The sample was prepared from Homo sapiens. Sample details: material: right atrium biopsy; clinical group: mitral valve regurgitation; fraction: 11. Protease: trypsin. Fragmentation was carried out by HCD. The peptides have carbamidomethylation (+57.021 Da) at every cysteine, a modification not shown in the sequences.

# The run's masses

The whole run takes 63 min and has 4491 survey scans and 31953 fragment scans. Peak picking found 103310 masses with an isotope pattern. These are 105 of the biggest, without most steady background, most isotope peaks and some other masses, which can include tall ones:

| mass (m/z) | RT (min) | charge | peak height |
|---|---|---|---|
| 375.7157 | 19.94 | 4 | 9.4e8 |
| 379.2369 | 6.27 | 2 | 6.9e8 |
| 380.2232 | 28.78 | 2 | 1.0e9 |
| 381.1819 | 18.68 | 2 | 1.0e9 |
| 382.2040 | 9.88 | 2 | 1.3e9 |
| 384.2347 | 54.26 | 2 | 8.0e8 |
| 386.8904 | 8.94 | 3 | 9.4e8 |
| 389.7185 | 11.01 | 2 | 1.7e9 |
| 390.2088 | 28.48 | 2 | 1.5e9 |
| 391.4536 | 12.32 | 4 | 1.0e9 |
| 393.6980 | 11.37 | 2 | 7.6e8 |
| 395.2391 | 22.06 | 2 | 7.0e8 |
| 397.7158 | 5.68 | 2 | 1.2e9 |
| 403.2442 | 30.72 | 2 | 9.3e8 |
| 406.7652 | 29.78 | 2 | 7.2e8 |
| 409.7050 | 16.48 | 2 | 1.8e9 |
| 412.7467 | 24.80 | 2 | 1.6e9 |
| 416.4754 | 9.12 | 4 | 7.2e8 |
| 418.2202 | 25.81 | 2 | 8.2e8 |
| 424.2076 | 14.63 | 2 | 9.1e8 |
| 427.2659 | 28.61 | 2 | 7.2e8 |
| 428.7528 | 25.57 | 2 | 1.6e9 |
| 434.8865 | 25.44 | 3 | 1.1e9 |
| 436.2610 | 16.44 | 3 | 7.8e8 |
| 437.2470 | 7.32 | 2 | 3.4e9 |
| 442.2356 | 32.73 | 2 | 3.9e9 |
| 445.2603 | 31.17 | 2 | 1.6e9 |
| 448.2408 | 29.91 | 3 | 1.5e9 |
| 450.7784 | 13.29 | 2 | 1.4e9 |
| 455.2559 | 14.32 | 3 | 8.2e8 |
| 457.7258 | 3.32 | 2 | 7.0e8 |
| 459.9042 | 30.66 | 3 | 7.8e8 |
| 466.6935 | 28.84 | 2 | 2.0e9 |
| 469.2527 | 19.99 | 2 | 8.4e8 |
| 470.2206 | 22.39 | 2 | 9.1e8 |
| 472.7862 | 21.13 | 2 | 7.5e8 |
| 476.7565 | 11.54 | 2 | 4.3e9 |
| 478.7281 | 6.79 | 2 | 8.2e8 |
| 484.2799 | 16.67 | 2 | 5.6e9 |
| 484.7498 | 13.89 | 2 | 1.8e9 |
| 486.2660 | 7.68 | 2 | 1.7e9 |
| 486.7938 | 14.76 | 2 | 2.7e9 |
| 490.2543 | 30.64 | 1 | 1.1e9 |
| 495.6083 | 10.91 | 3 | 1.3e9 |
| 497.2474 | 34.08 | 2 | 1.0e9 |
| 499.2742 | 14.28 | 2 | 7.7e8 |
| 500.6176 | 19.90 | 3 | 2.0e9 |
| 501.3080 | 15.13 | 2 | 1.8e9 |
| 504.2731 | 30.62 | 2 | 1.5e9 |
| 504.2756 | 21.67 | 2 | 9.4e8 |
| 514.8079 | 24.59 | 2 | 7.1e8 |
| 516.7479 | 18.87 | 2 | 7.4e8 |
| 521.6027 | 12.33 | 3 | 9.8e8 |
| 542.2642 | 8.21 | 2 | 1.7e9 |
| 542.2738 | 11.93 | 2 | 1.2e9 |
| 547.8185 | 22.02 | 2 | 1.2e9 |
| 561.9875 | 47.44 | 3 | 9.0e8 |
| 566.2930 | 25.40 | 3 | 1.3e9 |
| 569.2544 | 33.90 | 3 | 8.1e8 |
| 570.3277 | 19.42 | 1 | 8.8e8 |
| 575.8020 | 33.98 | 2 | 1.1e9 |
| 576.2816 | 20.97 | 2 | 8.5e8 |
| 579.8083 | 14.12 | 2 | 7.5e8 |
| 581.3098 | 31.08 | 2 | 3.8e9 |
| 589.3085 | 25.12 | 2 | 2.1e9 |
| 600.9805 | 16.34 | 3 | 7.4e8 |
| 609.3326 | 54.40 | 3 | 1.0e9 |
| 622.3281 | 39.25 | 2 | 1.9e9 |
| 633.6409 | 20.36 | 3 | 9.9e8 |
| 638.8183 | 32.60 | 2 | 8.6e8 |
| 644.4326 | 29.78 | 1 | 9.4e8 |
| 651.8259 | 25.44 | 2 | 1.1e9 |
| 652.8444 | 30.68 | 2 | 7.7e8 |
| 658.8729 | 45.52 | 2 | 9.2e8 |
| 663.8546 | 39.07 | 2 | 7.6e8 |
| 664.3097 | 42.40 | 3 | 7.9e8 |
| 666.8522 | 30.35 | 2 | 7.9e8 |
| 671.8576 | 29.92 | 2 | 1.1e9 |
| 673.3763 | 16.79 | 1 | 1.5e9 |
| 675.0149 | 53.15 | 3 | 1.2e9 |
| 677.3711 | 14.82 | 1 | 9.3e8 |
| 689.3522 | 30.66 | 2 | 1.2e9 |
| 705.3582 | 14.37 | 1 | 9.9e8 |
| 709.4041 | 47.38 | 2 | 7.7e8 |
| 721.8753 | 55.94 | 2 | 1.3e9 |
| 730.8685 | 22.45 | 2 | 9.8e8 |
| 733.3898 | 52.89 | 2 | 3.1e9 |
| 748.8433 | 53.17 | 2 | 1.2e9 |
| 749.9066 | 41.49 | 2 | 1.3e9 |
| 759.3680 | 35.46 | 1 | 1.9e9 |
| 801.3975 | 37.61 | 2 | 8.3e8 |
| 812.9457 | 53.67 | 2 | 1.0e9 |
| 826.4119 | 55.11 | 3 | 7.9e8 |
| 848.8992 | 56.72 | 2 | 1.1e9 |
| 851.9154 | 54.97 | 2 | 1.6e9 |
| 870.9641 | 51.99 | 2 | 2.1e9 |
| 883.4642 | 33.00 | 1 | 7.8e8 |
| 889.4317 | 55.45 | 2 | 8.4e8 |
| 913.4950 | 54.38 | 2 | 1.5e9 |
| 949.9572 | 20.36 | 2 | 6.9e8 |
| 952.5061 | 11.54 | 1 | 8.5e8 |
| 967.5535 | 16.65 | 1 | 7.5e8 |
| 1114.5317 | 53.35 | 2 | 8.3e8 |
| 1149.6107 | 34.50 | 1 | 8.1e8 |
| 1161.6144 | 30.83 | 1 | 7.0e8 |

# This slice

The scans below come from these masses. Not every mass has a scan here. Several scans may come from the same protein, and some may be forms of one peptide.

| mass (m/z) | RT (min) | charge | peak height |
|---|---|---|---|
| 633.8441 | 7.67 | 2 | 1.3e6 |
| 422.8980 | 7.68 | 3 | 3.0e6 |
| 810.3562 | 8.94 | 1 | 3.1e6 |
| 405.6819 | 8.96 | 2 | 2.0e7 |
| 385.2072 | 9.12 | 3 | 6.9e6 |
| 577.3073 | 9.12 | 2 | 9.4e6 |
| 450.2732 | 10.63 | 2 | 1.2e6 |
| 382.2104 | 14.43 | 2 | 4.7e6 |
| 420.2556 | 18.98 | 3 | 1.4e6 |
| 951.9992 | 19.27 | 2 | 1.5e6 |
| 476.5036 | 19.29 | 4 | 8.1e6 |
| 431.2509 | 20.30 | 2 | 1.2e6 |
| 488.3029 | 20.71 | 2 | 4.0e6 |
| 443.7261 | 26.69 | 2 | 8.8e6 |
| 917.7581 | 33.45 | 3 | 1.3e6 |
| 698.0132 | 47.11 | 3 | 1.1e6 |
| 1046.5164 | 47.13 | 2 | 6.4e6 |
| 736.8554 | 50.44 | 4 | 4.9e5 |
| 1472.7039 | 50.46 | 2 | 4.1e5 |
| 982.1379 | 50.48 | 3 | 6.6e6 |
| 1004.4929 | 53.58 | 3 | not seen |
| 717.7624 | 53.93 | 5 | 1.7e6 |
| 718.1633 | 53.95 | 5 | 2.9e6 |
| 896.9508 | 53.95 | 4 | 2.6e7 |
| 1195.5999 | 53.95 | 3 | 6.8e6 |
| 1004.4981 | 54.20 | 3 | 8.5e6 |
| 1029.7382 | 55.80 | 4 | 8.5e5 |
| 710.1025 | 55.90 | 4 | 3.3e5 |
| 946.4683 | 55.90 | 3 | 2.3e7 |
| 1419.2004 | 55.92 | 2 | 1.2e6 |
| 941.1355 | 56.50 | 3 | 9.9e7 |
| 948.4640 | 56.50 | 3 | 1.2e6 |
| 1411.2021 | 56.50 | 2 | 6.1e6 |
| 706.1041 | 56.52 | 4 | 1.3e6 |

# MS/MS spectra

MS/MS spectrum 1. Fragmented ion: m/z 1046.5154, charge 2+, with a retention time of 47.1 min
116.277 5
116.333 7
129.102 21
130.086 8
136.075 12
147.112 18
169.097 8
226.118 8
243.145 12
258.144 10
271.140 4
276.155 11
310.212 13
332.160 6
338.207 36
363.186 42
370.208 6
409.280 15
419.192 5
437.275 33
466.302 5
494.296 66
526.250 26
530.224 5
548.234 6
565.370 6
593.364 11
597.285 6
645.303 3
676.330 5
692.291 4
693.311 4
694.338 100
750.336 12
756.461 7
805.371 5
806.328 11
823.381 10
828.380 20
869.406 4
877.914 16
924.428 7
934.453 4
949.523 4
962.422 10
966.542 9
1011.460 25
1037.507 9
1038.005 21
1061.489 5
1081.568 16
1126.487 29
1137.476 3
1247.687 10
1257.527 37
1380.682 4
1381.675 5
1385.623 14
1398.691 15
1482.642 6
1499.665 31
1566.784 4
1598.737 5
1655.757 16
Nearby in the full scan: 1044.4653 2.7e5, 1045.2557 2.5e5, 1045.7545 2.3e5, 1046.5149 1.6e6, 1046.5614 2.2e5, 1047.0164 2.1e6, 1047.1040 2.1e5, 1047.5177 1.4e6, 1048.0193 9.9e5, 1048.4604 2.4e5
Possible sequences:
* [Gln->pyro-Glu]-QLIVGVNKMDSTEPAYSEK [0.99]
Marked peaks: y1 147.112 | y2 276.155 | y3 363.186 | y4 526.250 | y5 597.285 | y6 694.338 | y7 823.381 | y8 924.428 | y9 1011.460 | y10 1126.487 | y11 1257.527 | y12 1385.623 | y12(2+) 693.311 | y13 1499.665 | y13(2+) 750.336 | y14 1598.737 | y15 1655.757 | y15(2+) 828.380 | y16(2+) 877.914 | y17(2+) 934.453 | b3 338.207 | b4 437.275 | b5 494.296 | b6 593.364 | b9 966.542 | b10 1081.568 | b13 1398.691 | b15 1566.784 | y1-H2O 129.102 | y1-NH3 130.086 | y2-H2O 258.144 | y6-H2O 676.330 | y7-H2O 805.371 | y13-NH3 1482.642 | y16-NH3(2+) 869.406 | b9-NH3 949.523 | b13-H2O 1380.682 | b13-NH3 1381.675 | a3 310.212 | a4 409.280 | a5 466.302 | a6 565.370 | p-H2O(2+) 1037.507 | p-NH3(2+) 1038.005 | int(PA) 169.097 | int(NK) 243.145 | int(GVN) 271.140 | int(PAY) 332.160 | int(VGVN) 370.208 | int(PAYS) 419.192 | int(PAYSE) 548.234 | imm. Y 136.075

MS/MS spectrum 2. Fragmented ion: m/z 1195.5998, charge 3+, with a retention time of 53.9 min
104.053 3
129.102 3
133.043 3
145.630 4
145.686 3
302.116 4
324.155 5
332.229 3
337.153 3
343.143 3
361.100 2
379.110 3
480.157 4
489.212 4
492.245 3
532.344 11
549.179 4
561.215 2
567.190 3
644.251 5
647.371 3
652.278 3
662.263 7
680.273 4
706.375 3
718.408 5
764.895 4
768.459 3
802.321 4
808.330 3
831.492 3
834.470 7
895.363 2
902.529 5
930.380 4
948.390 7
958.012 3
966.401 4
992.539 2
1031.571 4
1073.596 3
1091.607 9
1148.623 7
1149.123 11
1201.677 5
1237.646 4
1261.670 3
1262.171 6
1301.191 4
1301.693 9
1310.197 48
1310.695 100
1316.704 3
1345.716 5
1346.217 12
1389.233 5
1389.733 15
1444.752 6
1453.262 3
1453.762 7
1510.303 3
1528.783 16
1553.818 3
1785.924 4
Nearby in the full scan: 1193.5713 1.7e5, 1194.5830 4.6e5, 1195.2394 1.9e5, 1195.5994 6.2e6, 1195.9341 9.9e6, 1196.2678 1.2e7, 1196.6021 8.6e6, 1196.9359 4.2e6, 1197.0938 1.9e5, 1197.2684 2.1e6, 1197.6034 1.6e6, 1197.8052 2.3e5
Possible sequences:
* TSMCSIQSAPPEPATLKGTVPDDAVEALADSLGKK [0.99]
Marked peaks: y3 332.229 | y5 532.344 | y6 647.371 | y7 718.408 | y8 831.492 | y9 902.529 | y10 1031.571 | y12 1201.677 | y13 1316.704 | y15 1528.783 | y15(2+) 764.895 | y18 1785.924 | y23(2+) 1148.623 | y25(2+) 1261.670 | y26(2+) 1310.197 | y27(2+) 1345.716 | y28(2+) 1389.233 | y29(2+) 1453.262 | b4 480.157 | b5 567.190 | b6 680.273 | b7 808.330 | b8 895.363 | b9 966.401 | y1-H2O 129.102 | y26-H2O(2+) 1301.191 | y26-NH3(2+) 1301.693 | y29-NH3(2+) 1444.752 | b3-H2O 302.116 | b5-H2O 549.179 | b6-H2O 662.263 | b9-H2O 948.390 | a6 652.278 | int(PPE) 324.155 | int(SMC-H2O) 361.100 | int(SMC) 379.110 | int(CSIQ) 489.212 | int(PPEPA) 492.245 | imm. M 104.053 | imm. C(cam) 133.043 | y23(2+)+i 1149.123 | y25(2+)+i 1262.171 | y26(2+)+i 1310.695 | y27(2+)+i 1346.217 | y28(2+)+i 1389.733 | y29(2+)+i 1453.762

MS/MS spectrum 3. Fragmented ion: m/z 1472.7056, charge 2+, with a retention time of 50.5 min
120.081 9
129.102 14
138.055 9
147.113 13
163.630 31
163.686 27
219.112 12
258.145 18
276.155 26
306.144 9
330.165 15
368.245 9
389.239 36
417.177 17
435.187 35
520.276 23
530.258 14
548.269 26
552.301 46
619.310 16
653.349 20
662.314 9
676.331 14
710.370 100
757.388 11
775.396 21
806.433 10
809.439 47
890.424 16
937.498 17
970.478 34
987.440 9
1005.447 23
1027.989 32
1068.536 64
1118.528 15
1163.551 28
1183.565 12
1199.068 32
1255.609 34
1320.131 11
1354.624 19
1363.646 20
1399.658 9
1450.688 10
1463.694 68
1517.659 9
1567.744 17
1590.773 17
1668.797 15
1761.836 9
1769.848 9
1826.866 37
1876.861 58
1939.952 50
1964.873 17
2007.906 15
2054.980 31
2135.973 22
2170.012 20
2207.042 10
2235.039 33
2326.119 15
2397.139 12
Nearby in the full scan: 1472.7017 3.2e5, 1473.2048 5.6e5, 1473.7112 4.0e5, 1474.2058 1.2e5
Possible sequences:
* FASEIAGVDDLGTTGRGNDMQVGTYIEK [0.99]
Marked peaks: y1 147.113 | y2 276.155 | y3 389.239 | y4 552.301 | y5 653.349 | y6 710.370 | y7 809.439 | y8 937.498 | y9 1068.536 | y10 1183.565 | y12 1354.624 | y14 1567.744 | y15 1668.797 | y16 1769.848 | y17 1826.866 | y18 1939.952 | y18(2+) 970.478 | y19 2054.980 | y19(2+) 1027.989 | y20 2170.012 | y22(2+) 1163.551 | y23 2397.139 | y23(2+) 1199.068 | y24(2+) 1255.609 | y25(2+) 1320.131 | y26(2+) 1363.646 | b2 219.112 | b3 306.144 | b4 435.187 | b5 548.269 | b6 619.310 | b7 676.331 | b8 775.396 | b9 890.424 | b10 1005.447 | b11 1118.528 | b16 1590.773 | b18 1761.836 | b19 1876.861 | b20 2007.906 | b21 2135.973 | b22 2235.039 | b27(2+) 1399.658 | y1-H2O 129.102 | y2-H2O 258.145 | b4-H2O 417.177 | b5-H2O 530.258 | b8-H2O 757.388 | b10-H2O 987.440 | a5 520.276 | a22 2207.042 | p-H2O(2+) 1463.694 | int(SEI) 330.165 | imm. F 120.081

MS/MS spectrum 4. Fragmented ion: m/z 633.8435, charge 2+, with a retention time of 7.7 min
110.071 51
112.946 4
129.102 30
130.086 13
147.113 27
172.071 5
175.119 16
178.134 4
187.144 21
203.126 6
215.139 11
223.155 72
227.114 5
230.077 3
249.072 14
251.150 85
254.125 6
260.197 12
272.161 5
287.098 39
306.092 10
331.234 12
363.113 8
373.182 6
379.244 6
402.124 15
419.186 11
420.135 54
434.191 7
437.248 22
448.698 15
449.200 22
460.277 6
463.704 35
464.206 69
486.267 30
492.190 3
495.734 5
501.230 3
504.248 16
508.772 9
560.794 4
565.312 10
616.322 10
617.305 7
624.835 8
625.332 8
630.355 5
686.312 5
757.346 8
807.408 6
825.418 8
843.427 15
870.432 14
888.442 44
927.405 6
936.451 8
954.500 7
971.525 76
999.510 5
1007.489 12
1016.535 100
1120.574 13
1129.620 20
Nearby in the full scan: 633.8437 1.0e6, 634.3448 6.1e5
Possible sequences:
* HLKGQNEEALK [0.99]
Marked peaks: y1 147.113 | y2 260.197 | y3 331.234 | y4 460.277 | y8 888.442 | y9 1016.535 | y9(2+) 508.772 | y10 1129.620 | y10(2+) 565.312 | b2 251.150 | b3 379.244 | b7 807.408 | b8 936.451 | b9 1007.489 | b9(2+) 504.248 | b10 1120.574 | b10(2+) 560.794 | y1-H2O 129.102 | y1-NH3 130.086 | y8-H2O 870.432 | y9-NH3 999.510 | b9-NH3(2+) 495.734 | a2 223.155 | p-H2O(2+) 624.835 | p-NH3(2+) 625.332 | imm. H 110.071

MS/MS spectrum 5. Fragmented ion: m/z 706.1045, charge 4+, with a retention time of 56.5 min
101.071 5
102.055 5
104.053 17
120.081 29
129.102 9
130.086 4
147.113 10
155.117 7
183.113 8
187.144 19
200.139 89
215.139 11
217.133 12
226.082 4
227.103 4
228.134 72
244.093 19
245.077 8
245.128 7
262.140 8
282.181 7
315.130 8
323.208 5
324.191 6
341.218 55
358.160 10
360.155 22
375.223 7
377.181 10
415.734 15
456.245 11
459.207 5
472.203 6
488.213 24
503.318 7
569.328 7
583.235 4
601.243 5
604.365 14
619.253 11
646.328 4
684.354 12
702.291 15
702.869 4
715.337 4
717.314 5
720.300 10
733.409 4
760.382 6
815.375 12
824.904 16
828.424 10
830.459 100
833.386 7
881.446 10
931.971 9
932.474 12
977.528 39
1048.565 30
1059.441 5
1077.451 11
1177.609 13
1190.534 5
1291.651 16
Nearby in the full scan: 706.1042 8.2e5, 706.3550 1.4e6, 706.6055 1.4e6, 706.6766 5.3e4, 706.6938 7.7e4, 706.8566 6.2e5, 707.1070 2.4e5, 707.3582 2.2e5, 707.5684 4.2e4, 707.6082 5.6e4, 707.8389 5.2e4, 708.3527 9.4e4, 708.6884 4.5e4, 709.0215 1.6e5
Possible sequences:
* NLIPFDQMTIEDLNEAFPETKLDK [0.99]
Marked peaks: y1 147.113 | y2 262.140 | y3 375.223 | y4 503.318 | y5 604.365 | y6 733.409 | y7 830.459 | y7(2+) 415.734 | y8 977.528 | y9 1048.565 | y10 1177.609 | y11 1291.651 | y11(2+) 646.328 | y12(2+) 702.869 | y13(2+) 760.382 | y14(2+) 824.904 | y15(2+) 881.446 | y16(2+) 931.971 | b2 228.134 | b3 341.218 | b7 828.424 | y1-H2O 129.102 | y1-NH3 130.086 | b3-H2O 323.208 | b3-NH3 324.191 | a2 200.139 | int(TI-CO) 187.144 | int(TI) 215.139 | int(PF-CO) 217.133 | int(PE) 227.103 | int(DQ) 244.093 | int(ED) 245.077 | int(PF) 245.128 | int(NEA) 315.130 | int(IED) 358.160 | int(PFD) 360.155 | int(PETK) 456.245 | int(TIED) 459.207 | int(EDLN) 472.203 | int(PFDQ) 488.213 | int(PETKL) 569.328 | int(PFDQM) 619.253 | int(PETKLD) 684.354 | int(PFDQMT) 720.300 | imm. Q 101.071 | imm. E 102.055 | imm. M 104.053 | imm. F 120.081 | y16(2+)+i 932.474

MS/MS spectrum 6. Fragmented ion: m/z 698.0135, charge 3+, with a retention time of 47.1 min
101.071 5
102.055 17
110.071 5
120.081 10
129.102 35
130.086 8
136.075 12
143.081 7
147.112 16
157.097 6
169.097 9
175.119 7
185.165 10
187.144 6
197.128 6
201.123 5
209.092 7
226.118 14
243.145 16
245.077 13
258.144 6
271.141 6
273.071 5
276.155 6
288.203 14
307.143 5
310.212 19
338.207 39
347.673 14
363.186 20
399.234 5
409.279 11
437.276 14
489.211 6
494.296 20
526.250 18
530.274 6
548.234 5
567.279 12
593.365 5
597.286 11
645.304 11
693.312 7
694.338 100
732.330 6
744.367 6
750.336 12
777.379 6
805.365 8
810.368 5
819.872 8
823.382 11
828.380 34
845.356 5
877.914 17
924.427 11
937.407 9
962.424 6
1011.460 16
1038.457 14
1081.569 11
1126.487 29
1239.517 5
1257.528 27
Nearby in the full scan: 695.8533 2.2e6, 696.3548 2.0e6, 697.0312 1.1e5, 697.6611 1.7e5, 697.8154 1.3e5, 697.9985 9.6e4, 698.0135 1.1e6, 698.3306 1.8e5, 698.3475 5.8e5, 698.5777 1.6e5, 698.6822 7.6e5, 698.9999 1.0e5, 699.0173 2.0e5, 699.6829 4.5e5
Same neutral mass as scan 1, in a different charge state and at about the same time. Recurring here: that scan's y8, y9, y10, y11, y12(2+), y13(2+), y15(2+) and y16(2+).
Possible sequences:
* [Gln->pyro-Glu]-QLIVGVNKMDSTEPAYSEK [0.99]
Marked peaks: y1 147.112 | y2 276.155 | y3 363.186 | y4 526.250 | y5 597.286 | y6 694.338 | y6(2+) 347.673 | y7 823.382 | y8 924.427 | y9 1011.460 | y10 1126.487 | y11 1257.528 | y12(2+) 693.312 | y13(2+) 750.336 | y15(2+) 828.380 | y16(2+) 877.914 | b3 338.207 | b4 437.276 | b5 494.296 | b6 593.365 | b10 1081.569 | y1-H2O 129.102 | y1-NH3 130.086 | y2-H2O 258.144 | y7-H2O 805.365 | y11-H2O 1239.517 | y15-NH3(2+) 819.872 | a2 197.128 | a3 310.212 | a4 409.279 | int(VG) 157.097 | int(PA) 169.097 | int(NK) 243.145 | int(GVN) 271.141 | int(GVNK) 399.234 | int(NKMD) 489.211 | int(PAYSE) 548.234 | imm. Q 101.071 | imm. E 102.055 | imm. Y 136.075

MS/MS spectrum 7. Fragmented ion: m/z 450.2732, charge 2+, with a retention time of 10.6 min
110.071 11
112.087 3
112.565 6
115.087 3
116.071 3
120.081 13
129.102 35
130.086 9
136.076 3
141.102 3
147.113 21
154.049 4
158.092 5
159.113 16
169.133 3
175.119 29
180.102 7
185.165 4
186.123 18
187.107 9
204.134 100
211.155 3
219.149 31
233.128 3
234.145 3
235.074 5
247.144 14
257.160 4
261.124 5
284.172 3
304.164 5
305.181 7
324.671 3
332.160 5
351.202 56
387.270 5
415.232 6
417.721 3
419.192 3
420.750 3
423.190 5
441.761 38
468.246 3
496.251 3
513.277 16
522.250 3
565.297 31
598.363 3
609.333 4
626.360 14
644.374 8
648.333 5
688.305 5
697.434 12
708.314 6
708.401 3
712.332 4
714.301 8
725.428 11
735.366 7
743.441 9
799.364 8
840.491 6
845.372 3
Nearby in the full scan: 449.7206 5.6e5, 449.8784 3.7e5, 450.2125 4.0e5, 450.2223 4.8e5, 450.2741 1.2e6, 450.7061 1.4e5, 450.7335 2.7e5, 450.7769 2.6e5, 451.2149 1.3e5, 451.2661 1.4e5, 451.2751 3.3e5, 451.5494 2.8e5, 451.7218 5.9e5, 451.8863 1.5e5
Possible sequences:
* RVQEIVR [0.99]
Marked peaks: y1 175.119 | y3 387.270 | y5 644.374 | y6 743.441 | b4 513.277 | b5 626.360 | b6 725.428 | y1-NH3 158.092 | y2-NH3 257.160 | b4-NH3 496.251 | b5-NH3 609.333 | b6-NH3 708.401 | a5 598.363 | a6 697.434 | p-NH3(2+) 441.761 | imm. R-NH3 112.087

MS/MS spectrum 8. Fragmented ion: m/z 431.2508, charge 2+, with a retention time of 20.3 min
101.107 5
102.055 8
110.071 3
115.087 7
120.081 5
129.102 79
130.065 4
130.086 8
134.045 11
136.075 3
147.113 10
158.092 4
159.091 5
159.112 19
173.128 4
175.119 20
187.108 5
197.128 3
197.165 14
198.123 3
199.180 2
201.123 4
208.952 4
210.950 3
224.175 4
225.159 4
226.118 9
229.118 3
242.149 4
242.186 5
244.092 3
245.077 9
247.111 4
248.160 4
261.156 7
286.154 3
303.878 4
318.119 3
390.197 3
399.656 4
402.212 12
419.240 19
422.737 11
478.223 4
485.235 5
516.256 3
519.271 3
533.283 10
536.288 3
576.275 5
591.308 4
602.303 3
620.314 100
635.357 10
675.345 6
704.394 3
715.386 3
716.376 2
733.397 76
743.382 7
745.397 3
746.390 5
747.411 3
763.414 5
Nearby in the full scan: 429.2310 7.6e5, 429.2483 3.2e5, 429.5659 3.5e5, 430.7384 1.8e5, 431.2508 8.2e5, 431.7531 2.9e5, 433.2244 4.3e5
Possible sequences:
* KLSNPFR [0.99]
Marked peaks: y1 175.119 | y3 419.240 | y4 533.283 | y5 620.314 | y6 733.397 | b2 242.186 | y1-NH3 158.092 | y3-NH3 402.212 | y4-NH3 516.256 | y5-H2O 602.303 | y6-H2O 715.386 | y6-NH3 716.376 | b2-H2O 224.175 | b2-NH3 225.159 | a1 101.107 | p-NH3(2+) 422.737 | int(LS-CO) 173.128 | int(LS) 201.123 | imm. F 120.081

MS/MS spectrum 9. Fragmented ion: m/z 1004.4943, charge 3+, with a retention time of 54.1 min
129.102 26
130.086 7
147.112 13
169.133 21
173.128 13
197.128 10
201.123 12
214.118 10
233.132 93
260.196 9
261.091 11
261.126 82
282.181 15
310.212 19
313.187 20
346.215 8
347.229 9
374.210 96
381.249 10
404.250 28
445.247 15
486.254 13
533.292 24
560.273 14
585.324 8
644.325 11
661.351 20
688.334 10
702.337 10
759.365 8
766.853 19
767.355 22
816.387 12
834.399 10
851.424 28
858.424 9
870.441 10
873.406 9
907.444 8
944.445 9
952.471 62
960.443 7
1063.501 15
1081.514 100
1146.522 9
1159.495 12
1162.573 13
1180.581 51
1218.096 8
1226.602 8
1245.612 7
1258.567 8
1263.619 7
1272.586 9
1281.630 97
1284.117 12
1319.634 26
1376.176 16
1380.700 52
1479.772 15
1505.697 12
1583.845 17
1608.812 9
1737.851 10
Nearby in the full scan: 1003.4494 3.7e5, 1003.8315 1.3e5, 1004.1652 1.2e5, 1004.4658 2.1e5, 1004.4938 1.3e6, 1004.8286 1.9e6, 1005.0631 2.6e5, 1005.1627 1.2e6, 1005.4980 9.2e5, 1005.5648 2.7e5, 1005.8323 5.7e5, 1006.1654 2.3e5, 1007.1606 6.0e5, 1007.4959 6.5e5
Possible sequences:
* M[Oxidation]LLADQGQSWKEEVVTVETW[Trp->Kynurenin]QEGSLK [0.90]
Marked peaks: y1 147.112 | y2 260.196 | y3 347.229 | y4 404.250 | y5 533.292 | y6 661.351 | y7 851.424 | y8 952.471 | y9 1081.514 | y10 1180.581 | y11 1281.630 | y12 1380.700 | y13 1479.772 | y14 1608.812 | y15 1737.851 | y20(2+) 1162.573 | y21(2+) 1226.602 | y22(2+) 1284.117 | y23(2+) 1319.634 | y24(2+) 1376.176 | b2 261.126 | b3 374.210 | b4 445.247 | b5 560.273 | b6 688.334 | b8 873.406 | b9 960.443 | b10 1146.522 | b12(2+) 702.337 | b13(2+) 766.853 | b14(2+) 816.387 | y1-H2O 129.102 | y1-NH3 130.086 | y6-NH3 644.325 | y7-NH3 834.399 | y9-H2O 1063.501 | y11-H2O 1263.619 | y21-NH3(2+) 1218.096 | b2-CH4SO 197.128 | b3-CH4SO 310.212 | b4-CH4SO 381.249 | b16-H2O(2+) 907.444 | a2 233.132 | a3 346.215 | int(VT-CO) 173.128 | int(VT) 201.123 | int(KEEV) 486.254 | b13(2+)+i 767.355

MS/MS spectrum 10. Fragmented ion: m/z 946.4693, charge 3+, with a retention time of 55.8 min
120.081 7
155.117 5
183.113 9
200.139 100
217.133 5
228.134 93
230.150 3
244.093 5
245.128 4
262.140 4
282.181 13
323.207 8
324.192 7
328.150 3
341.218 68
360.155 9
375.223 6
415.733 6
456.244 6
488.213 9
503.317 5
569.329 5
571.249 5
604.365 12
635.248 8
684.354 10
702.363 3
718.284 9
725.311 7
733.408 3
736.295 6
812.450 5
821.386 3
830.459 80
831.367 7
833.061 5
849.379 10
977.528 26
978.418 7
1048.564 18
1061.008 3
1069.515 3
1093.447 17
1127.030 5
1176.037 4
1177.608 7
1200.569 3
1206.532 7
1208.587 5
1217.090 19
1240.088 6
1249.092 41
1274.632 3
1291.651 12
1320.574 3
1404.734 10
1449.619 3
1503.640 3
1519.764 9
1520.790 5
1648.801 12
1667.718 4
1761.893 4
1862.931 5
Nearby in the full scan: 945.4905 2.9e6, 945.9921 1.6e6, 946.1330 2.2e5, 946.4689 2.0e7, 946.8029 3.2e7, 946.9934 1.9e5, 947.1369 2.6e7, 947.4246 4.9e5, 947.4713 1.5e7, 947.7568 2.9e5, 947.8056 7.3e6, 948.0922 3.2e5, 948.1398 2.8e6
Compared with scan 5, the neutral mass is about 16.00 Da heavier. The peaks in common include scan 5's y5, y6, y7, y7(2+), y8, y9, y10 and y11.
Possible sequences:
* NLIPFDQM[Oxidation]TIEDLNEAFPETKLDK [0.99]
Marked peaks: y2 262.140 | y3 375.223 | y4 503.317 | y5 604.365 | y6 733.408 | y7 830.459 | y7(2+) 415.733 | y8 977.528 | y9 1048.564 | y10 1177.608 | y11 1291.651 | y12 1404.734 | y13 1519.764 | y14 1648.801 | y15 1761.893 | y16 1862.931 | y18(2+) 1069.515 | y19(2+) 1127.030 | y20(2+) 1200.569 | y21(2+) 1249.092 | y21(3+) 833.061 | b2 228.134 | b3 341.218 | y7-H2O 812.450 | y11-NH3 1274.632 | y18-NH3(2+) 1061.008 | y21-CH4SO(2+) 1217.090 | y21-H2O(2+) 1240.088 | b3-H2O 323.207 | b3-NH3 324.192 | a2 200.139 | int(PF-CO) 217.133 | int(TK) 230.150 | int(DQ) 244.093 | int(PF) 245.128 | int(PET) 328.150 | int(PFD) 360.155 | int(PETK) 456.244 | int(PFDQ) 488.213 | int(PETKL) 569.329 | int(PFDQM[Oxidation]) 635.248 | int(PETKLD) 684.354 | int(PFDQM[Oxidation]T) 736.295 | imm. F 120.081

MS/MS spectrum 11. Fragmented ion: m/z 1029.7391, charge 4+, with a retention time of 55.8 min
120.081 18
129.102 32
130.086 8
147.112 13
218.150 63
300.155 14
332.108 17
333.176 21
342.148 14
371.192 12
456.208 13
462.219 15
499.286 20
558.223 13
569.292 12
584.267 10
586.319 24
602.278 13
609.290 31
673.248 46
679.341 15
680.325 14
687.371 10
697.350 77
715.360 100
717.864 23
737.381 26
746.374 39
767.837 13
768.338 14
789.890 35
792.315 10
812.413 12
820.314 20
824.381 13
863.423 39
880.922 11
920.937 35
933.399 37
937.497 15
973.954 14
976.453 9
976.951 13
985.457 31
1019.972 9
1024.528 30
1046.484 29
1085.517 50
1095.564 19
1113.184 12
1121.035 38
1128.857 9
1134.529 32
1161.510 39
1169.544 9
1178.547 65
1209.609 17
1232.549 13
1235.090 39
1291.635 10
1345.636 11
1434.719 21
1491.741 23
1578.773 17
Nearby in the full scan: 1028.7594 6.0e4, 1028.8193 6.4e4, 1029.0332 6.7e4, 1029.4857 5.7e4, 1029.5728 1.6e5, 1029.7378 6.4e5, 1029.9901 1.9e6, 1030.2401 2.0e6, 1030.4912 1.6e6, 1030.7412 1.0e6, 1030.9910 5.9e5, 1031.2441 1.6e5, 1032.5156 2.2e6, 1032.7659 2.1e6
Possible sequences:
* ESKEQLPPM[Oxidation]SEDFLLDALSEDFSGPQNASSLKFEDAK [0.99]
Marked peaks: y1 147.112 | y2 218.150 | y3 333.176 | y4 462.219 | y5 609.290 | y6 737.381 | y8 937.497 | y9 1024.528 | y10 1095.564 | y11 1209.609 | y13 1434.719 | y13(2+) 717.864 | y14 1491.741 | y14(2+) 746.374 | y15 1578.773 | y15(2+) 789.890 | y16(2+) 863.423 | y17(2+) 920.937 | y18(2+) 985.457 | y20(2+) 1085.517 | y21(2+) 1121.035 | y22(2+) 1178.547 | y23(2+) 1235.090 | y24(2+) 1291.635 | y31(3+) 1134.529 | b5 602.278 | b6 715.360 | b7 812.413 | b13(2+) 767.837 | b14(2+) 824.381 | b15(2+) 880.922 | b17(2+) 973.954 | y1-H2O 129.102 | y1-NH3 130.086 | y18-H2O(2+) 976.453 | y18-NH3(2+) 976.951 | y19-H2O(2+) 1019.972 | y22-H2O(2+) 1169.544 | b4-H2O 456.208 | b5-H2O 584.267 | b6-H2O 697.350 | a6 687.371 | int(LDA) 300.155 | int(SED) 332.108 | int(PPM[Oxidation]) 342.148 | int(EQL) 371.192 | int(KEQL) 499.286 | int(PPM[Oxidation]SE) 558.223 | int(PPM[Oxidation]SED) 673.248 | imm. F 120.081 | b13(2+)+i 768.338

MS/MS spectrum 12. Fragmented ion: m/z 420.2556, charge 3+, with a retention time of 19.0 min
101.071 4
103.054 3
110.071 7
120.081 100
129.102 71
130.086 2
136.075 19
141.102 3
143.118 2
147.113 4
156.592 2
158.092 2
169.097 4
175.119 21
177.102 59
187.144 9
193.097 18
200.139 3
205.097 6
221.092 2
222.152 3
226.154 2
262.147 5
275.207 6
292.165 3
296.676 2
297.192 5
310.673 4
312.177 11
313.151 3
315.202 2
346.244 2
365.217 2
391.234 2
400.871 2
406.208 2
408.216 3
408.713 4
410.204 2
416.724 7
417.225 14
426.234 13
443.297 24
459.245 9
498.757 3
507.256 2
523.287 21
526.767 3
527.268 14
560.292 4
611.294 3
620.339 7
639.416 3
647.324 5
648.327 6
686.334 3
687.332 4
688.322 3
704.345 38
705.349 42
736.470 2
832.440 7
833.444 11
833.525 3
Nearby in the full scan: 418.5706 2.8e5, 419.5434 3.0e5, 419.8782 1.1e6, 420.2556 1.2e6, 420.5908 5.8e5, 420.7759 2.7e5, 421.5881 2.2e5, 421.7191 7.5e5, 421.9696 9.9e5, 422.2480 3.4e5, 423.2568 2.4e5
Possible sequences:
* IPSQPPPVPAKK [0.90]
Marked peaks: y1 147.113 | y2 275.207 | y3 346.244 | y4 443.297 | y4(2+) 222.152 | y6 639.416 | y7 736.470 | y8 833.525 | b4 426.234 | b5 523.287 | b6 620.339 | y1-H2O 129.102 | y1-NH3 130.086 | imm. Q 101.071
Looks chimeric with: GFGYKGSTFHR, 3+, precursor 419.54. Ions: y1 175.119 | b2 205.097 | y2 312.177 | y3 459.245 | y4 560.292 | y5 647.324 | y6 704.345 | y7 832.440

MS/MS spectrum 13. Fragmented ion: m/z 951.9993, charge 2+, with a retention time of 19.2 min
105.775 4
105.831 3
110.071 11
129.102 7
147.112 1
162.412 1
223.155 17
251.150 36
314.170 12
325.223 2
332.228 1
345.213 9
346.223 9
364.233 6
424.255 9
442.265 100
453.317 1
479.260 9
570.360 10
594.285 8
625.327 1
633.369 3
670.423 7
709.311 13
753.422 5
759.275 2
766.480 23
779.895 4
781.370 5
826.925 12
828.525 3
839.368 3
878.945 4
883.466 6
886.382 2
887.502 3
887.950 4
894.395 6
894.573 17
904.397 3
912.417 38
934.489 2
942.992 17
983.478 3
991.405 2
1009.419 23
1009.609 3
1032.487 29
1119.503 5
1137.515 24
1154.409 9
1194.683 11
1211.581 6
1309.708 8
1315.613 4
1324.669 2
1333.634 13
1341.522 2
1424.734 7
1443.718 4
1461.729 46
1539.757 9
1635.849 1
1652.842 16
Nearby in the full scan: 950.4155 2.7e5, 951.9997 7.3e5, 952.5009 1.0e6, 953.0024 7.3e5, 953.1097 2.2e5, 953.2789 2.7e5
Possible sequences:
* HLLDDN[Deamidated]GQDKPVKPPTK [0.99]
Marked peaks: y1 147.112 | y3 345.213 | y4 442.265 | y5 570.360 | y7 766.480 | y8 894.573 | y9 1009.609 | y11 1194.683 | y12 1309.708 | y13 1424.734 | y14 1539.757 | y15 1652.842 | y15(2+) 826.925 | y16(2+) 883.466 | b2 251.150 | b3 364.233 | b4 479.260 | b5 594.285 | b6 709.311 | b8 894.395 | b9 1009.419 | b10 1137.515 | b12 1333.634 | b13 1461.729 | b14(2+) 779.895 | b16(2+) 878.945 | y1-H2O 129.102 | y4-H2O 424.255 | b3-H2O 346.223 | b9-H2O 991.405 | b10-H2O 1119.503 | b12-H2O 1315.613 | b13-H2O 1443.718 | a2 223.155 | p-H2O(2+) 942.992 | int(KPV) 325.223 | int(KPVK) 453.317 | imm. H 110.071

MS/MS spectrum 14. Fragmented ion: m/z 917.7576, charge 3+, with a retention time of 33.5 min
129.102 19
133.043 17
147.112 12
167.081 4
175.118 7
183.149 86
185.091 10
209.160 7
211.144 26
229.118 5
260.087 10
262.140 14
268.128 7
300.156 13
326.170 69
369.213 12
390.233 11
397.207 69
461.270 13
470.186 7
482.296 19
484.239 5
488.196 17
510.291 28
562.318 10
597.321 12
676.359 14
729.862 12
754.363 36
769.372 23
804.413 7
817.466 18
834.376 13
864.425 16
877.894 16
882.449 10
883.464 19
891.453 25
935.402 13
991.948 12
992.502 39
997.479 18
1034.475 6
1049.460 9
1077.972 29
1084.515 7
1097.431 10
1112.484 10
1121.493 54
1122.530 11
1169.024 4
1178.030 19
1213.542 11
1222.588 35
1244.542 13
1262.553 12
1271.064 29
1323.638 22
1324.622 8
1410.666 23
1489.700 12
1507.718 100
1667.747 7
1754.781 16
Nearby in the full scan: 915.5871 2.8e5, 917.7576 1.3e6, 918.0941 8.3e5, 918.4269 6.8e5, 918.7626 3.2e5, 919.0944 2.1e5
Possible sequences:
* PIDALSGDLDSCPSTTETSQNTAKDK [0.99]
Marked peaks: y1 147.112 | y2 262.140 | y3 390.233 | y4 461.270 | y5 562.318 | y6 676.359 | y7 804.413 | y8 891.453 | y9 992.502 | y11 1222.588 | y12 1323.638 | y13 1410.666 | y14 1507.718 | y14(2+) 754.363 | y15 1667.747 | y15(2+) 834.376 | y16 1754.781 | y16(2+) 877.894 | y17(2+) 935.402 | y18(2+) 991.948 | y19(2+) 1049.460 | y20(2+) 1077.972 | y21(2+) 1121.493 | y22(2+) 1178.030 | y23(2+) 1213.542 | y24(2+) 1271.064 | b2 211.144 | b3 326.170 | b4 397.207 | b5 510.291 | b6 597.321 | b8 769.372 | b9 882.449 | b10 997.479 | b11 1084.515 | b12 1244.542 | y1-H2O 129.102 | y14-H2O 1489.700 | y21-H2O(2+) 1112.484 | y22-H2O(2+) 1169.024 | y24-NH3(2+) 1262.553 | a2 183.149 | a4 369.213 | a5 482.296 | int(PS-H2O) 167.081 | int(PS) 185.091 | int(ID) 229.118 | int(SGD) 260.087 | int(IDA) 300.156 | imm. C(cam) 133.043

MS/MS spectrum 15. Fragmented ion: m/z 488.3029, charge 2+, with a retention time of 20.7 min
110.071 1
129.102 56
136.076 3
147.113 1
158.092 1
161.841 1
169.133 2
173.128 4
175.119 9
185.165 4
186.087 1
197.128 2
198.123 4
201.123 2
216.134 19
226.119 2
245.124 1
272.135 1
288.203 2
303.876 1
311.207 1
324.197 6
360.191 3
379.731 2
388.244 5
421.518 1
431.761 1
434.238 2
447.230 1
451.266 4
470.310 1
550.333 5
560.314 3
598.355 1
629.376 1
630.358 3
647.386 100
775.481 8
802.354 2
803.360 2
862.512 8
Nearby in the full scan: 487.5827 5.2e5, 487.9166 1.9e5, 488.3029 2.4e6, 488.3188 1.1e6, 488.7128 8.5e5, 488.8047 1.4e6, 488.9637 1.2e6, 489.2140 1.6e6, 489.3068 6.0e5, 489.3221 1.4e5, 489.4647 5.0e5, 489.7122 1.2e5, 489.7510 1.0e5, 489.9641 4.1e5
Possible sequences:
* LSKPVYLR [0.99]
Marked peaks: y1 175.119 | y2 288.203 | y3 451.266 | y4 550.333 | y5 647.386 | y5(2+) 324.197 | y6 775.481 | y6(2+) 388.244 | y7 862.512 | y7(2+) 431.761 | b2 201.123 | y1-NH3 158.092 | y3-NH3 434.238 | y5-NH3 630.358 | y6-NH3(2+) 379.731 | b3-H2O 311.207 | a2 173.128 | int(PV-CO) 169.133 | int(PV) 197.128 | int(SK-H2O) 198.123 | int(SK) 216.134 | int(PVY) 360.191 | imm. Y 136.076

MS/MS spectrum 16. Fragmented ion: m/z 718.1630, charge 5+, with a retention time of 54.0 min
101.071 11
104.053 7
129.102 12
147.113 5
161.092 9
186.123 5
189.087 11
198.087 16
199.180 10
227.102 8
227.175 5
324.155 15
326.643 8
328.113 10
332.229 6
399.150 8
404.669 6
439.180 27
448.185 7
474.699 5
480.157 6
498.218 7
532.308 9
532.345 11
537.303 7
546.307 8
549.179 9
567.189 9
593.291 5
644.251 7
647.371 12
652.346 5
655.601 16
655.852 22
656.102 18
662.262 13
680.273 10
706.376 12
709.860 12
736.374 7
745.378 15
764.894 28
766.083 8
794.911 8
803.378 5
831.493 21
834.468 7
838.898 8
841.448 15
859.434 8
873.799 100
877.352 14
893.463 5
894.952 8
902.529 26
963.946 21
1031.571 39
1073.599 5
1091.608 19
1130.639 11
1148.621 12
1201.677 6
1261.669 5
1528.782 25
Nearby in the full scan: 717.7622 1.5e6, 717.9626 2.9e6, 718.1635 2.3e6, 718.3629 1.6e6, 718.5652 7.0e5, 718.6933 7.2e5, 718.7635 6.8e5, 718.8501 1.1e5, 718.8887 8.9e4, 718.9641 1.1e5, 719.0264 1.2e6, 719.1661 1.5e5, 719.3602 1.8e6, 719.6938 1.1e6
Possible sequences:
* TSMCSIQSAPPEPATLKGTVPDDAVEALADSLGKK at M+2 [0.99]
Marked peaks: y1 147.113 | y3 332.229 | y5 532.345 | y6 647.371 | y8 831.493 | y9 902.529 | y10 1031.571 | y11 1130.639 | y12 1201.677 | y15 1528.782 | y15(2+) 764.894 | y18(2+) 893.463 | y23(2+) 1148.621 | y23(3+) 766.083 | y25(2+) 1261.669 | y25(3+) 841.448 | y26(3+) 873.799 | b2 189.087 | b4 480.157 | b5 567.189 | b6 680.273 | y1-H2O 129.102 | b5-H2O 549.179 | b6-H2O 662.262 | b8-H2O 877.352 | a2 161.092 | int(KG) 186.123 | int(PE) 227.102 | int(PPE) 324.155 | int(PDD) 328.113 | int(PDDA) 399.150 | int(PDDAV) 498.218 | int(PPEPAT) 593.291 | imm. Q 101.071 | imm. M 104.053

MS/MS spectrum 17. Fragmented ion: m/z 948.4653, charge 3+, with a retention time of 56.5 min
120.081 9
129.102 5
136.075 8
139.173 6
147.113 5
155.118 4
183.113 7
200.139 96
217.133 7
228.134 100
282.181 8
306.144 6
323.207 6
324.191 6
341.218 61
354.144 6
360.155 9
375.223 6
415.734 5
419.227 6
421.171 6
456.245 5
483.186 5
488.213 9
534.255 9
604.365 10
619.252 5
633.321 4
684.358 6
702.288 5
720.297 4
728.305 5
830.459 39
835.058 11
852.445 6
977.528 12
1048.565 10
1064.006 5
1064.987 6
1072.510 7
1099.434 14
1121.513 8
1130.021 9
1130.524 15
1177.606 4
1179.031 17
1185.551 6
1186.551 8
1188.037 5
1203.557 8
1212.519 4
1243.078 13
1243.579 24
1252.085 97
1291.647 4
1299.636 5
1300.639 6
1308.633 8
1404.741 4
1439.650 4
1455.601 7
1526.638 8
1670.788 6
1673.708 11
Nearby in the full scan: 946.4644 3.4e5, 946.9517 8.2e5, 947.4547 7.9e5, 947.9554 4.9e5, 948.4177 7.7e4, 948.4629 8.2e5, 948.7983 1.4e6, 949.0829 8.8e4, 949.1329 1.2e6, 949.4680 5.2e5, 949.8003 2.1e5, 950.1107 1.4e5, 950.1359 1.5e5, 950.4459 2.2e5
Compared with scan 5, the neutral mass is about 21.99 Da heavier. Recurring here: that scan's y3, y5, y7, y7(2+), y8, y9, y10 and y11.
Possible sequences:
* NLIPFDQMTIEDLNEAFPETKLDK + a sodium ion in place of a proton (+21.982 Da) (site open) [0.90]
Marked peaks: y1 147.113 | y3 375.223 | y5 604.365 | y7 830.459 | y7(2+) 415.734 | y8 977.528 | y9 1048.565 | y10 1177.606 | y11 1291.647 | y12 1404.741 | y14 1670.788 | y18(2+) 1072.510 | y19(2+) 1130.021 | y20(2+) 1203.557 | y21(2+) 1252.085 | y21(3+) 835.058 | y22(2+) 1308.633 | b2 228.134 | b3 341.218 | b12 1439.650 | y1-H2O 129.102 | y18-NH3(2+) 1064.006 | y19-NH3(2+) 1121.513 | y21-H2O(2+) 1243.078 | y21-NH3(2+) 1243.579 | b3-H2O 323.207 | b3-NH3 324.191 | a2 200.139 | int(PFD) 360.155 | int(PETK) 456.245 | int(PFDQ) 488.213 | int(PFDQM) 619.252 | int(PETKLD) 684.358 | int(PFDQMT) 720.297 | imm. F 120.081 | y19(2+)+i 1130.524

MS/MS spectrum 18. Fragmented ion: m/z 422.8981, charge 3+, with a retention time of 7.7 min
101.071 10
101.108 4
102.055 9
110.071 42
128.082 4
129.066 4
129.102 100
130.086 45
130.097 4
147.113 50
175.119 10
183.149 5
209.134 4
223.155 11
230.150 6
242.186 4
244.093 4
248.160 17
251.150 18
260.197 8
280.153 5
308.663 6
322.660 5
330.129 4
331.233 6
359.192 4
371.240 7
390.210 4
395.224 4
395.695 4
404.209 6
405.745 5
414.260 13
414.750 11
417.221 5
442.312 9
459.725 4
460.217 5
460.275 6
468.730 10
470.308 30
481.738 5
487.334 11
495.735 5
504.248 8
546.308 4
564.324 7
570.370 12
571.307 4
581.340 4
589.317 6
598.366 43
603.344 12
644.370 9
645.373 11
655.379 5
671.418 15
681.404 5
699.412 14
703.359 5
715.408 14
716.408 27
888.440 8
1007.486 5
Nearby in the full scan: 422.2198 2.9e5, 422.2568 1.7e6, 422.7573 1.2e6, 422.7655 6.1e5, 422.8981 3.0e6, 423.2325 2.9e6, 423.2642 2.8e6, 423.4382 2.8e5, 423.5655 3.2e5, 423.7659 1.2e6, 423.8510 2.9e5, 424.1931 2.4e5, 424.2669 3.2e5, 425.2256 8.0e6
The same neutral mass as scan 4, in a different charge state and at about the same time. Recurring here: that scan's b2, b9, b9(2+), y1, y2, y3, y4 and y8.
Possible sequences:
* HLKGQNEEALK [0.99]
Marked peaks: y1 147.113 | y2 260.197 | y3 331.233 | y4 460.275 | y5 589.317 | y6 703.359 | y8 888.440 | b2 251.150 | b5 564.324 | b7(2+) 404.209 | b8(2+) 468.730 | b9 1007.486 | b9(2+) 504.248 | y1-H2O 129.102 | y1-NH3 130.086 | y2-H2O 242.186 | y5-H2O 571.307 | b5-H2O 546.308 | b7-NH3(2+) 395.695 | b8-H2O(2+) 459.725 | b8-NH3(2+) 460.217 | b9-NH3(2+) 495.735 | a2 223.155 | p-NH3(3+) 417.221 | int(EEA) 330.129 | imm. Q 101.071 | imm. K 101.108 | imm. E 102.055 | imm. H 110.071
Looks chimeric with: RLTVQTK, 2+, precursor 423.26. Ions: y2 248.160 | b3 371.240 | b4 470.308 | b5 598.366 | b6 699.412

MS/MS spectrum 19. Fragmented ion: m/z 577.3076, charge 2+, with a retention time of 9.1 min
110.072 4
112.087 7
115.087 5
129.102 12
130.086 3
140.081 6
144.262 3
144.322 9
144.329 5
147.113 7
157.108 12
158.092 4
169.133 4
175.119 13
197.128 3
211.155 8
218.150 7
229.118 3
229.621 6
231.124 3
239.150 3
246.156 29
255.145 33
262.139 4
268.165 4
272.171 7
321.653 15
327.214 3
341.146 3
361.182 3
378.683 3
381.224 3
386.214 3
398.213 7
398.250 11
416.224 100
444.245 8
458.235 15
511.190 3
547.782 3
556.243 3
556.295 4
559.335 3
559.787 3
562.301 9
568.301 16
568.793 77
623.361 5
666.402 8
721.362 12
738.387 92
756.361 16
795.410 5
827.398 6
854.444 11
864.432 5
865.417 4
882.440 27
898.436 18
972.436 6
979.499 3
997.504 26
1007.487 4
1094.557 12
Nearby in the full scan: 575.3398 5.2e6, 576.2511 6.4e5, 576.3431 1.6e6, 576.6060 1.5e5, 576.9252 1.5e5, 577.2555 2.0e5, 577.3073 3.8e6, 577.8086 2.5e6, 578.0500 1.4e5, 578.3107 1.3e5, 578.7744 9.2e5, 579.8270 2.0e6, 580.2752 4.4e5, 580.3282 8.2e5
Possible sequences:
* RVAAPQDGSPR [0.99]
Marked peaks: y1 175.119 | y2 272.171 | y4 416.224 | y7 756.361 | y7(2+) 378.683 | y8 827.398 | y9 898.436 | y10 997.504 | b3 327.214 | b4 398.250 | b6 623.361 | b7 738.387 | b8 795.410 | b9 882.440 | b10 979.499 | y1-H2O 157.108 | y1-NH3 158.092 | y2-NH3 255.145 | y4-H2O 398.213 | b2-NH3 239.150 | b4-NH3 381.224 | b7-NH3 721.362 | b7-NH3(2+) 361.182 | b9-H2O 864.432 | b9-NH3 865.417 | a9 854.444 | p-H2O(2+) 568.301 | p-NH3(2+) 568.793 | int(PQD) 341.146 | imm. R-NH3 112.087

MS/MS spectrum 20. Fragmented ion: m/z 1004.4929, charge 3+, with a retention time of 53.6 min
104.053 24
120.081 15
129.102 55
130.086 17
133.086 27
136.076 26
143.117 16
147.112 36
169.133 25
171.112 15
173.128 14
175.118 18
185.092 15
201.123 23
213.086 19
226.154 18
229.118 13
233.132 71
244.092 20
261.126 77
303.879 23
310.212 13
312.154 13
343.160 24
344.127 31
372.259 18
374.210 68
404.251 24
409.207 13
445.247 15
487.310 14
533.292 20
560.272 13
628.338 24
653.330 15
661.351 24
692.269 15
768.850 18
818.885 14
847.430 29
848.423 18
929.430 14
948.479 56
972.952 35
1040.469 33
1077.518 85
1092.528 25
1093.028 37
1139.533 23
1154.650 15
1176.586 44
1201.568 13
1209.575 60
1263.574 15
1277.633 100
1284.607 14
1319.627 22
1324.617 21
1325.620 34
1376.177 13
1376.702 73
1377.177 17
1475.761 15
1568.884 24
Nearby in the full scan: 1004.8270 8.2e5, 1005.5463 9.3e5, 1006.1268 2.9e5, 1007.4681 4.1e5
The same precursor as scan 9. A modification may sit on another residue here, which would move the fragments between the two sites. Shared peaks include that scan's b4, b5, y1, y4, y5, y6, y23(2+) and y24(2+).
Possible sequences:
* M[Oxidation]LLADQGQSW[Trp->Kynurenin]KEEVVTVETWQEGSLK [0.80]
Marked peaks: y1 147.112 | y4 404.251 | y5 533.292 | y6 661.351 | y7 847.430 | y8 948.479 | y9 1077.518 | y10 1176.586 | y11 1277.633 | y12 1376.702 | y13 1475.761 | y23(2+) 1319.627 | y24(2+) 1376.177 | b2 261.126 | b3 374.210 | b4 445.247 | b5 560.272 | b13(2+) 768.850 | y1-H2O 129.102 | y1-NH3 130.086 | b3-CH4SO 310.212 | b23-NH3(2+) 1324.617 | a2 233.132 | int(VT-CO) 173.128 | int(VT) 201.123 | int(EV) 229.118 | int(DQ) 244.092 | imm. M 104.053

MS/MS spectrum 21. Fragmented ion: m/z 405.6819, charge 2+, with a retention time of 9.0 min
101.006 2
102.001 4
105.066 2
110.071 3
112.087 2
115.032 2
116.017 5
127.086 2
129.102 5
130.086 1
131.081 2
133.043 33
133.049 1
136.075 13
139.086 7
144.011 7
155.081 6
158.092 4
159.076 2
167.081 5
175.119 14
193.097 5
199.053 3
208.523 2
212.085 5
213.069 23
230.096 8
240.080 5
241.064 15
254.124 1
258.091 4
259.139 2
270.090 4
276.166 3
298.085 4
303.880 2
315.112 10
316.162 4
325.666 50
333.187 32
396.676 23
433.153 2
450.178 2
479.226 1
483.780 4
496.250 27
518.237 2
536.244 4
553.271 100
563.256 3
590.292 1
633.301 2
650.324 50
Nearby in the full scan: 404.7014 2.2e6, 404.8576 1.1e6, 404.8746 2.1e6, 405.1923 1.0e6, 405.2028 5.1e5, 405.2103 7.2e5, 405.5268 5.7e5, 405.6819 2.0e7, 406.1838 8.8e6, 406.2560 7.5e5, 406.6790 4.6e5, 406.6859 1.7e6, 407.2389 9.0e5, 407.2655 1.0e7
Possible sequences:
* CPGYGTR [0.99]
Marked peaks: y1 175.119 | y2 276.166 | y3 333.187 | y4 496.250 | y5 553.271 | y6 650.324 | y6(2+) 325.666 | b2 258.091 | b3 315.112 | y1-NH3 158.092 | y2-NH3 259.139 | y3-NH3 316.162 | y4-NH3 479.226 | y5-NH3 536.244 | y6-NH3 633.301 | b2-H2O 240.080 | a1 133.043 | a2 230.096 | p-H2O(2+) 396.676 | int(PG-CO) 127.086 | int(GT-CO) 131.081 | int(PG) 155.081 | int(GT) 159.076 | imm. R-NH3 112.087 | imm. Y 136.075

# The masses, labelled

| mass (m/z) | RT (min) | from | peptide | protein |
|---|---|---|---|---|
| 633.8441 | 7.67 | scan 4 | HLKGQNEEALK | IFIT1 |
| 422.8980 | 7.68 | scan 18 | HLKGQNEEALK | IFIT1 |
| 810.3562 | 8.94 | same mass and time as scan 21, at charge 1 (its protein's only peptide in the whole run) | CPGYGTR | TANGO2 (rests on one peptide) |
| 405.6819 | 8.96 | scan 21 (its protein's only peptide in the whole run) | CPGYGTR | TANGO2 (rests on one peptide) |
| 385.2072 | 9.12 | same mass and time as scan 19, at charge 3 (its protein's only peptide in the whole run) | RVAAPQDGSPR | SRA1 (rests on one peptide) |
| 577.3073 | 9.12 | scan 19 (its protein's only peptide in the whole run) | RVAAPQDGSPR | SRA1 (rests on one peptide) |
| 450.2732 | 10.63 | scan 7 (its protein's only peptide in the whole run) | RVQEIVR | RPUSD4 (rests on one peptide) |
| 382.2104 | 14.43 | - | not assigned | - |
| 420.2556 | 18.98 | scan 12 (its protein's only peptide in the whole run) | IPSQPPPVPAKK | SASH1 (rests on one peptide) |
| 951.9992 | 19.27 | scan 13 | HLLDDN[Deamidated]GQDKPVKPPTK | CAST |
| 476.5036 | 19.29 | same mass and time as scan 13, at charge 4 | HLLDDN[Deamidated]GQDKPVKPPTK | CAST |
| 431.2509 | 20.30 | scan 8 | KLSNPFR | IFIT1 |
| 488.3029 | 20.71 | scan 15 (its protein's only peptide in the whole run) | LSKPVYLR | LYRM1 (rests on one peptide) |
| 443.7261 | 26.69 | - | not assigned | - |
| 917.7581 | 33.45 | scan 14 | PIDALSGDLDSCPSTTETSQNTAKDK | CAST |
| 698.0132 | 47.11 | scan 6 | [Gln->pyro-Glu]-QLIVGVNKMDSTEPAYSEK | EEF1A2 |
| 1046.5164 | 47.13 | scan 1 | [Gln->pyro-Glu]-QLIVGVNKMDSTEPAYSEK | EEF1A2 |
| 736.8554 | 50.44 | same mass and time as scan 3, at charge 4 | FASEIAGVDDLGTTGRGNDMQVGTYIEK | NDUFS1 |
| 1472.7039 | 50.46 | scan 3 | FASEIAGVDDLGTTGRGNDMQVGTYIEK | NDUFS1 |
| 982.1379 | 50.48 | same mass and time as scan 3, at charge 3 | FASEIAGVDDLGTTGRGNDMQVGTYIEK | NDUFS1 |
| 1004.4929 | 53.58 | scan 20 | M[Oxidation]LLADQGQSW[Trp->Kynurenin]KEEVVTVETWQEGSLK (uncertain) | GSTP1, if the peptide is right |
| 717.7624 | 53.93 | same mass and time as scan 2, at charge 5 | TSMCSIQSAPPEPATLKGTVPDDAVEALADSLGKK | CAST |
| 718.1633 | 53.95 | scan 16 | TSMCSIQSAPPEPATLKGTVPDDAVEALADSLGKK at M+2 | CAST |
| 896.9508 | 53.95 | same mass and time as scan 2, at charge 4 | TSMCSIQSAPPEPATLKGTVPDDAVEALADSLGKK | CAST |
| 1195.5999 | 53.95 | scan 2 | TSMCSIQSAPPEPATLKGTVPDDAVEALADSLGKK | CAST |
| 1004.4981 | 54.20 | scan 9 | M[Oxidation]LLADQGQSWKEEVVTVETW[Trp->Kynurenin]QEGSLK | GSTP1 |
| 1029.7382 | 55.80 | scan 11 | ESKEQLPPM[Oxidation]SEDFLLDALSEDFSGPQNASSLKFEDAK | CAST |
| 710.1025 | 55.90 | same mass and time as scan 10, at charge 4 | NLIPFDQM[Oxidation]TIEDLNEAFPETKLDK | ATP5PD |
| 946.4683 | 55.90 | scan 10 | NLIPFDQM[Oxidation]TIEDLNEAFPETKLDK | ATP5PD |
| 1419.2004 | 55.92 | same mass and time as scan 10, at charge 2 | NLIPFDQM[Oxidation]TIEDLNEAFPETKLDK | ATP5PD |
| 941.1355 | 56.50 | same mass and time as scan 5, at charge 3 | NLIPFDQMTIEDLNEAFPETKLDK | ATP5PD |
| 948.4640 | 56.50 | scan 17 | NLIPFDQMTIEDLNEAFPETKLDK + a sodium ion in place of a proton (+21.982 Da) (site open) | ATP5PD |
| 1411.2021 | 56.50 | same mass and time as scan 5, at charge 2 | NLIPFDQMTIEDLNEAFPETKLDK | ATP5PD |
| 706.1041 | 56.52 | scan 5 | NLIPFDQMTIEDLNEAFPETKLDK | ATP5PD |

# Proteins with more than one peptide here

- Scans 2, 11, 13, 14 and 16: 4 peptides of Calpastatin (CAST, P20810). These scans cover residues 410-444, 498-534, 620-636 and 650-675 of its 708 residues.
- Scans 4, 8 and 18: 2 peptides of Antiviral innate immune response effector IFIT1 (IFIT1, P09914). These scans cover residues 63-73 and 127-133 of its 478 residues.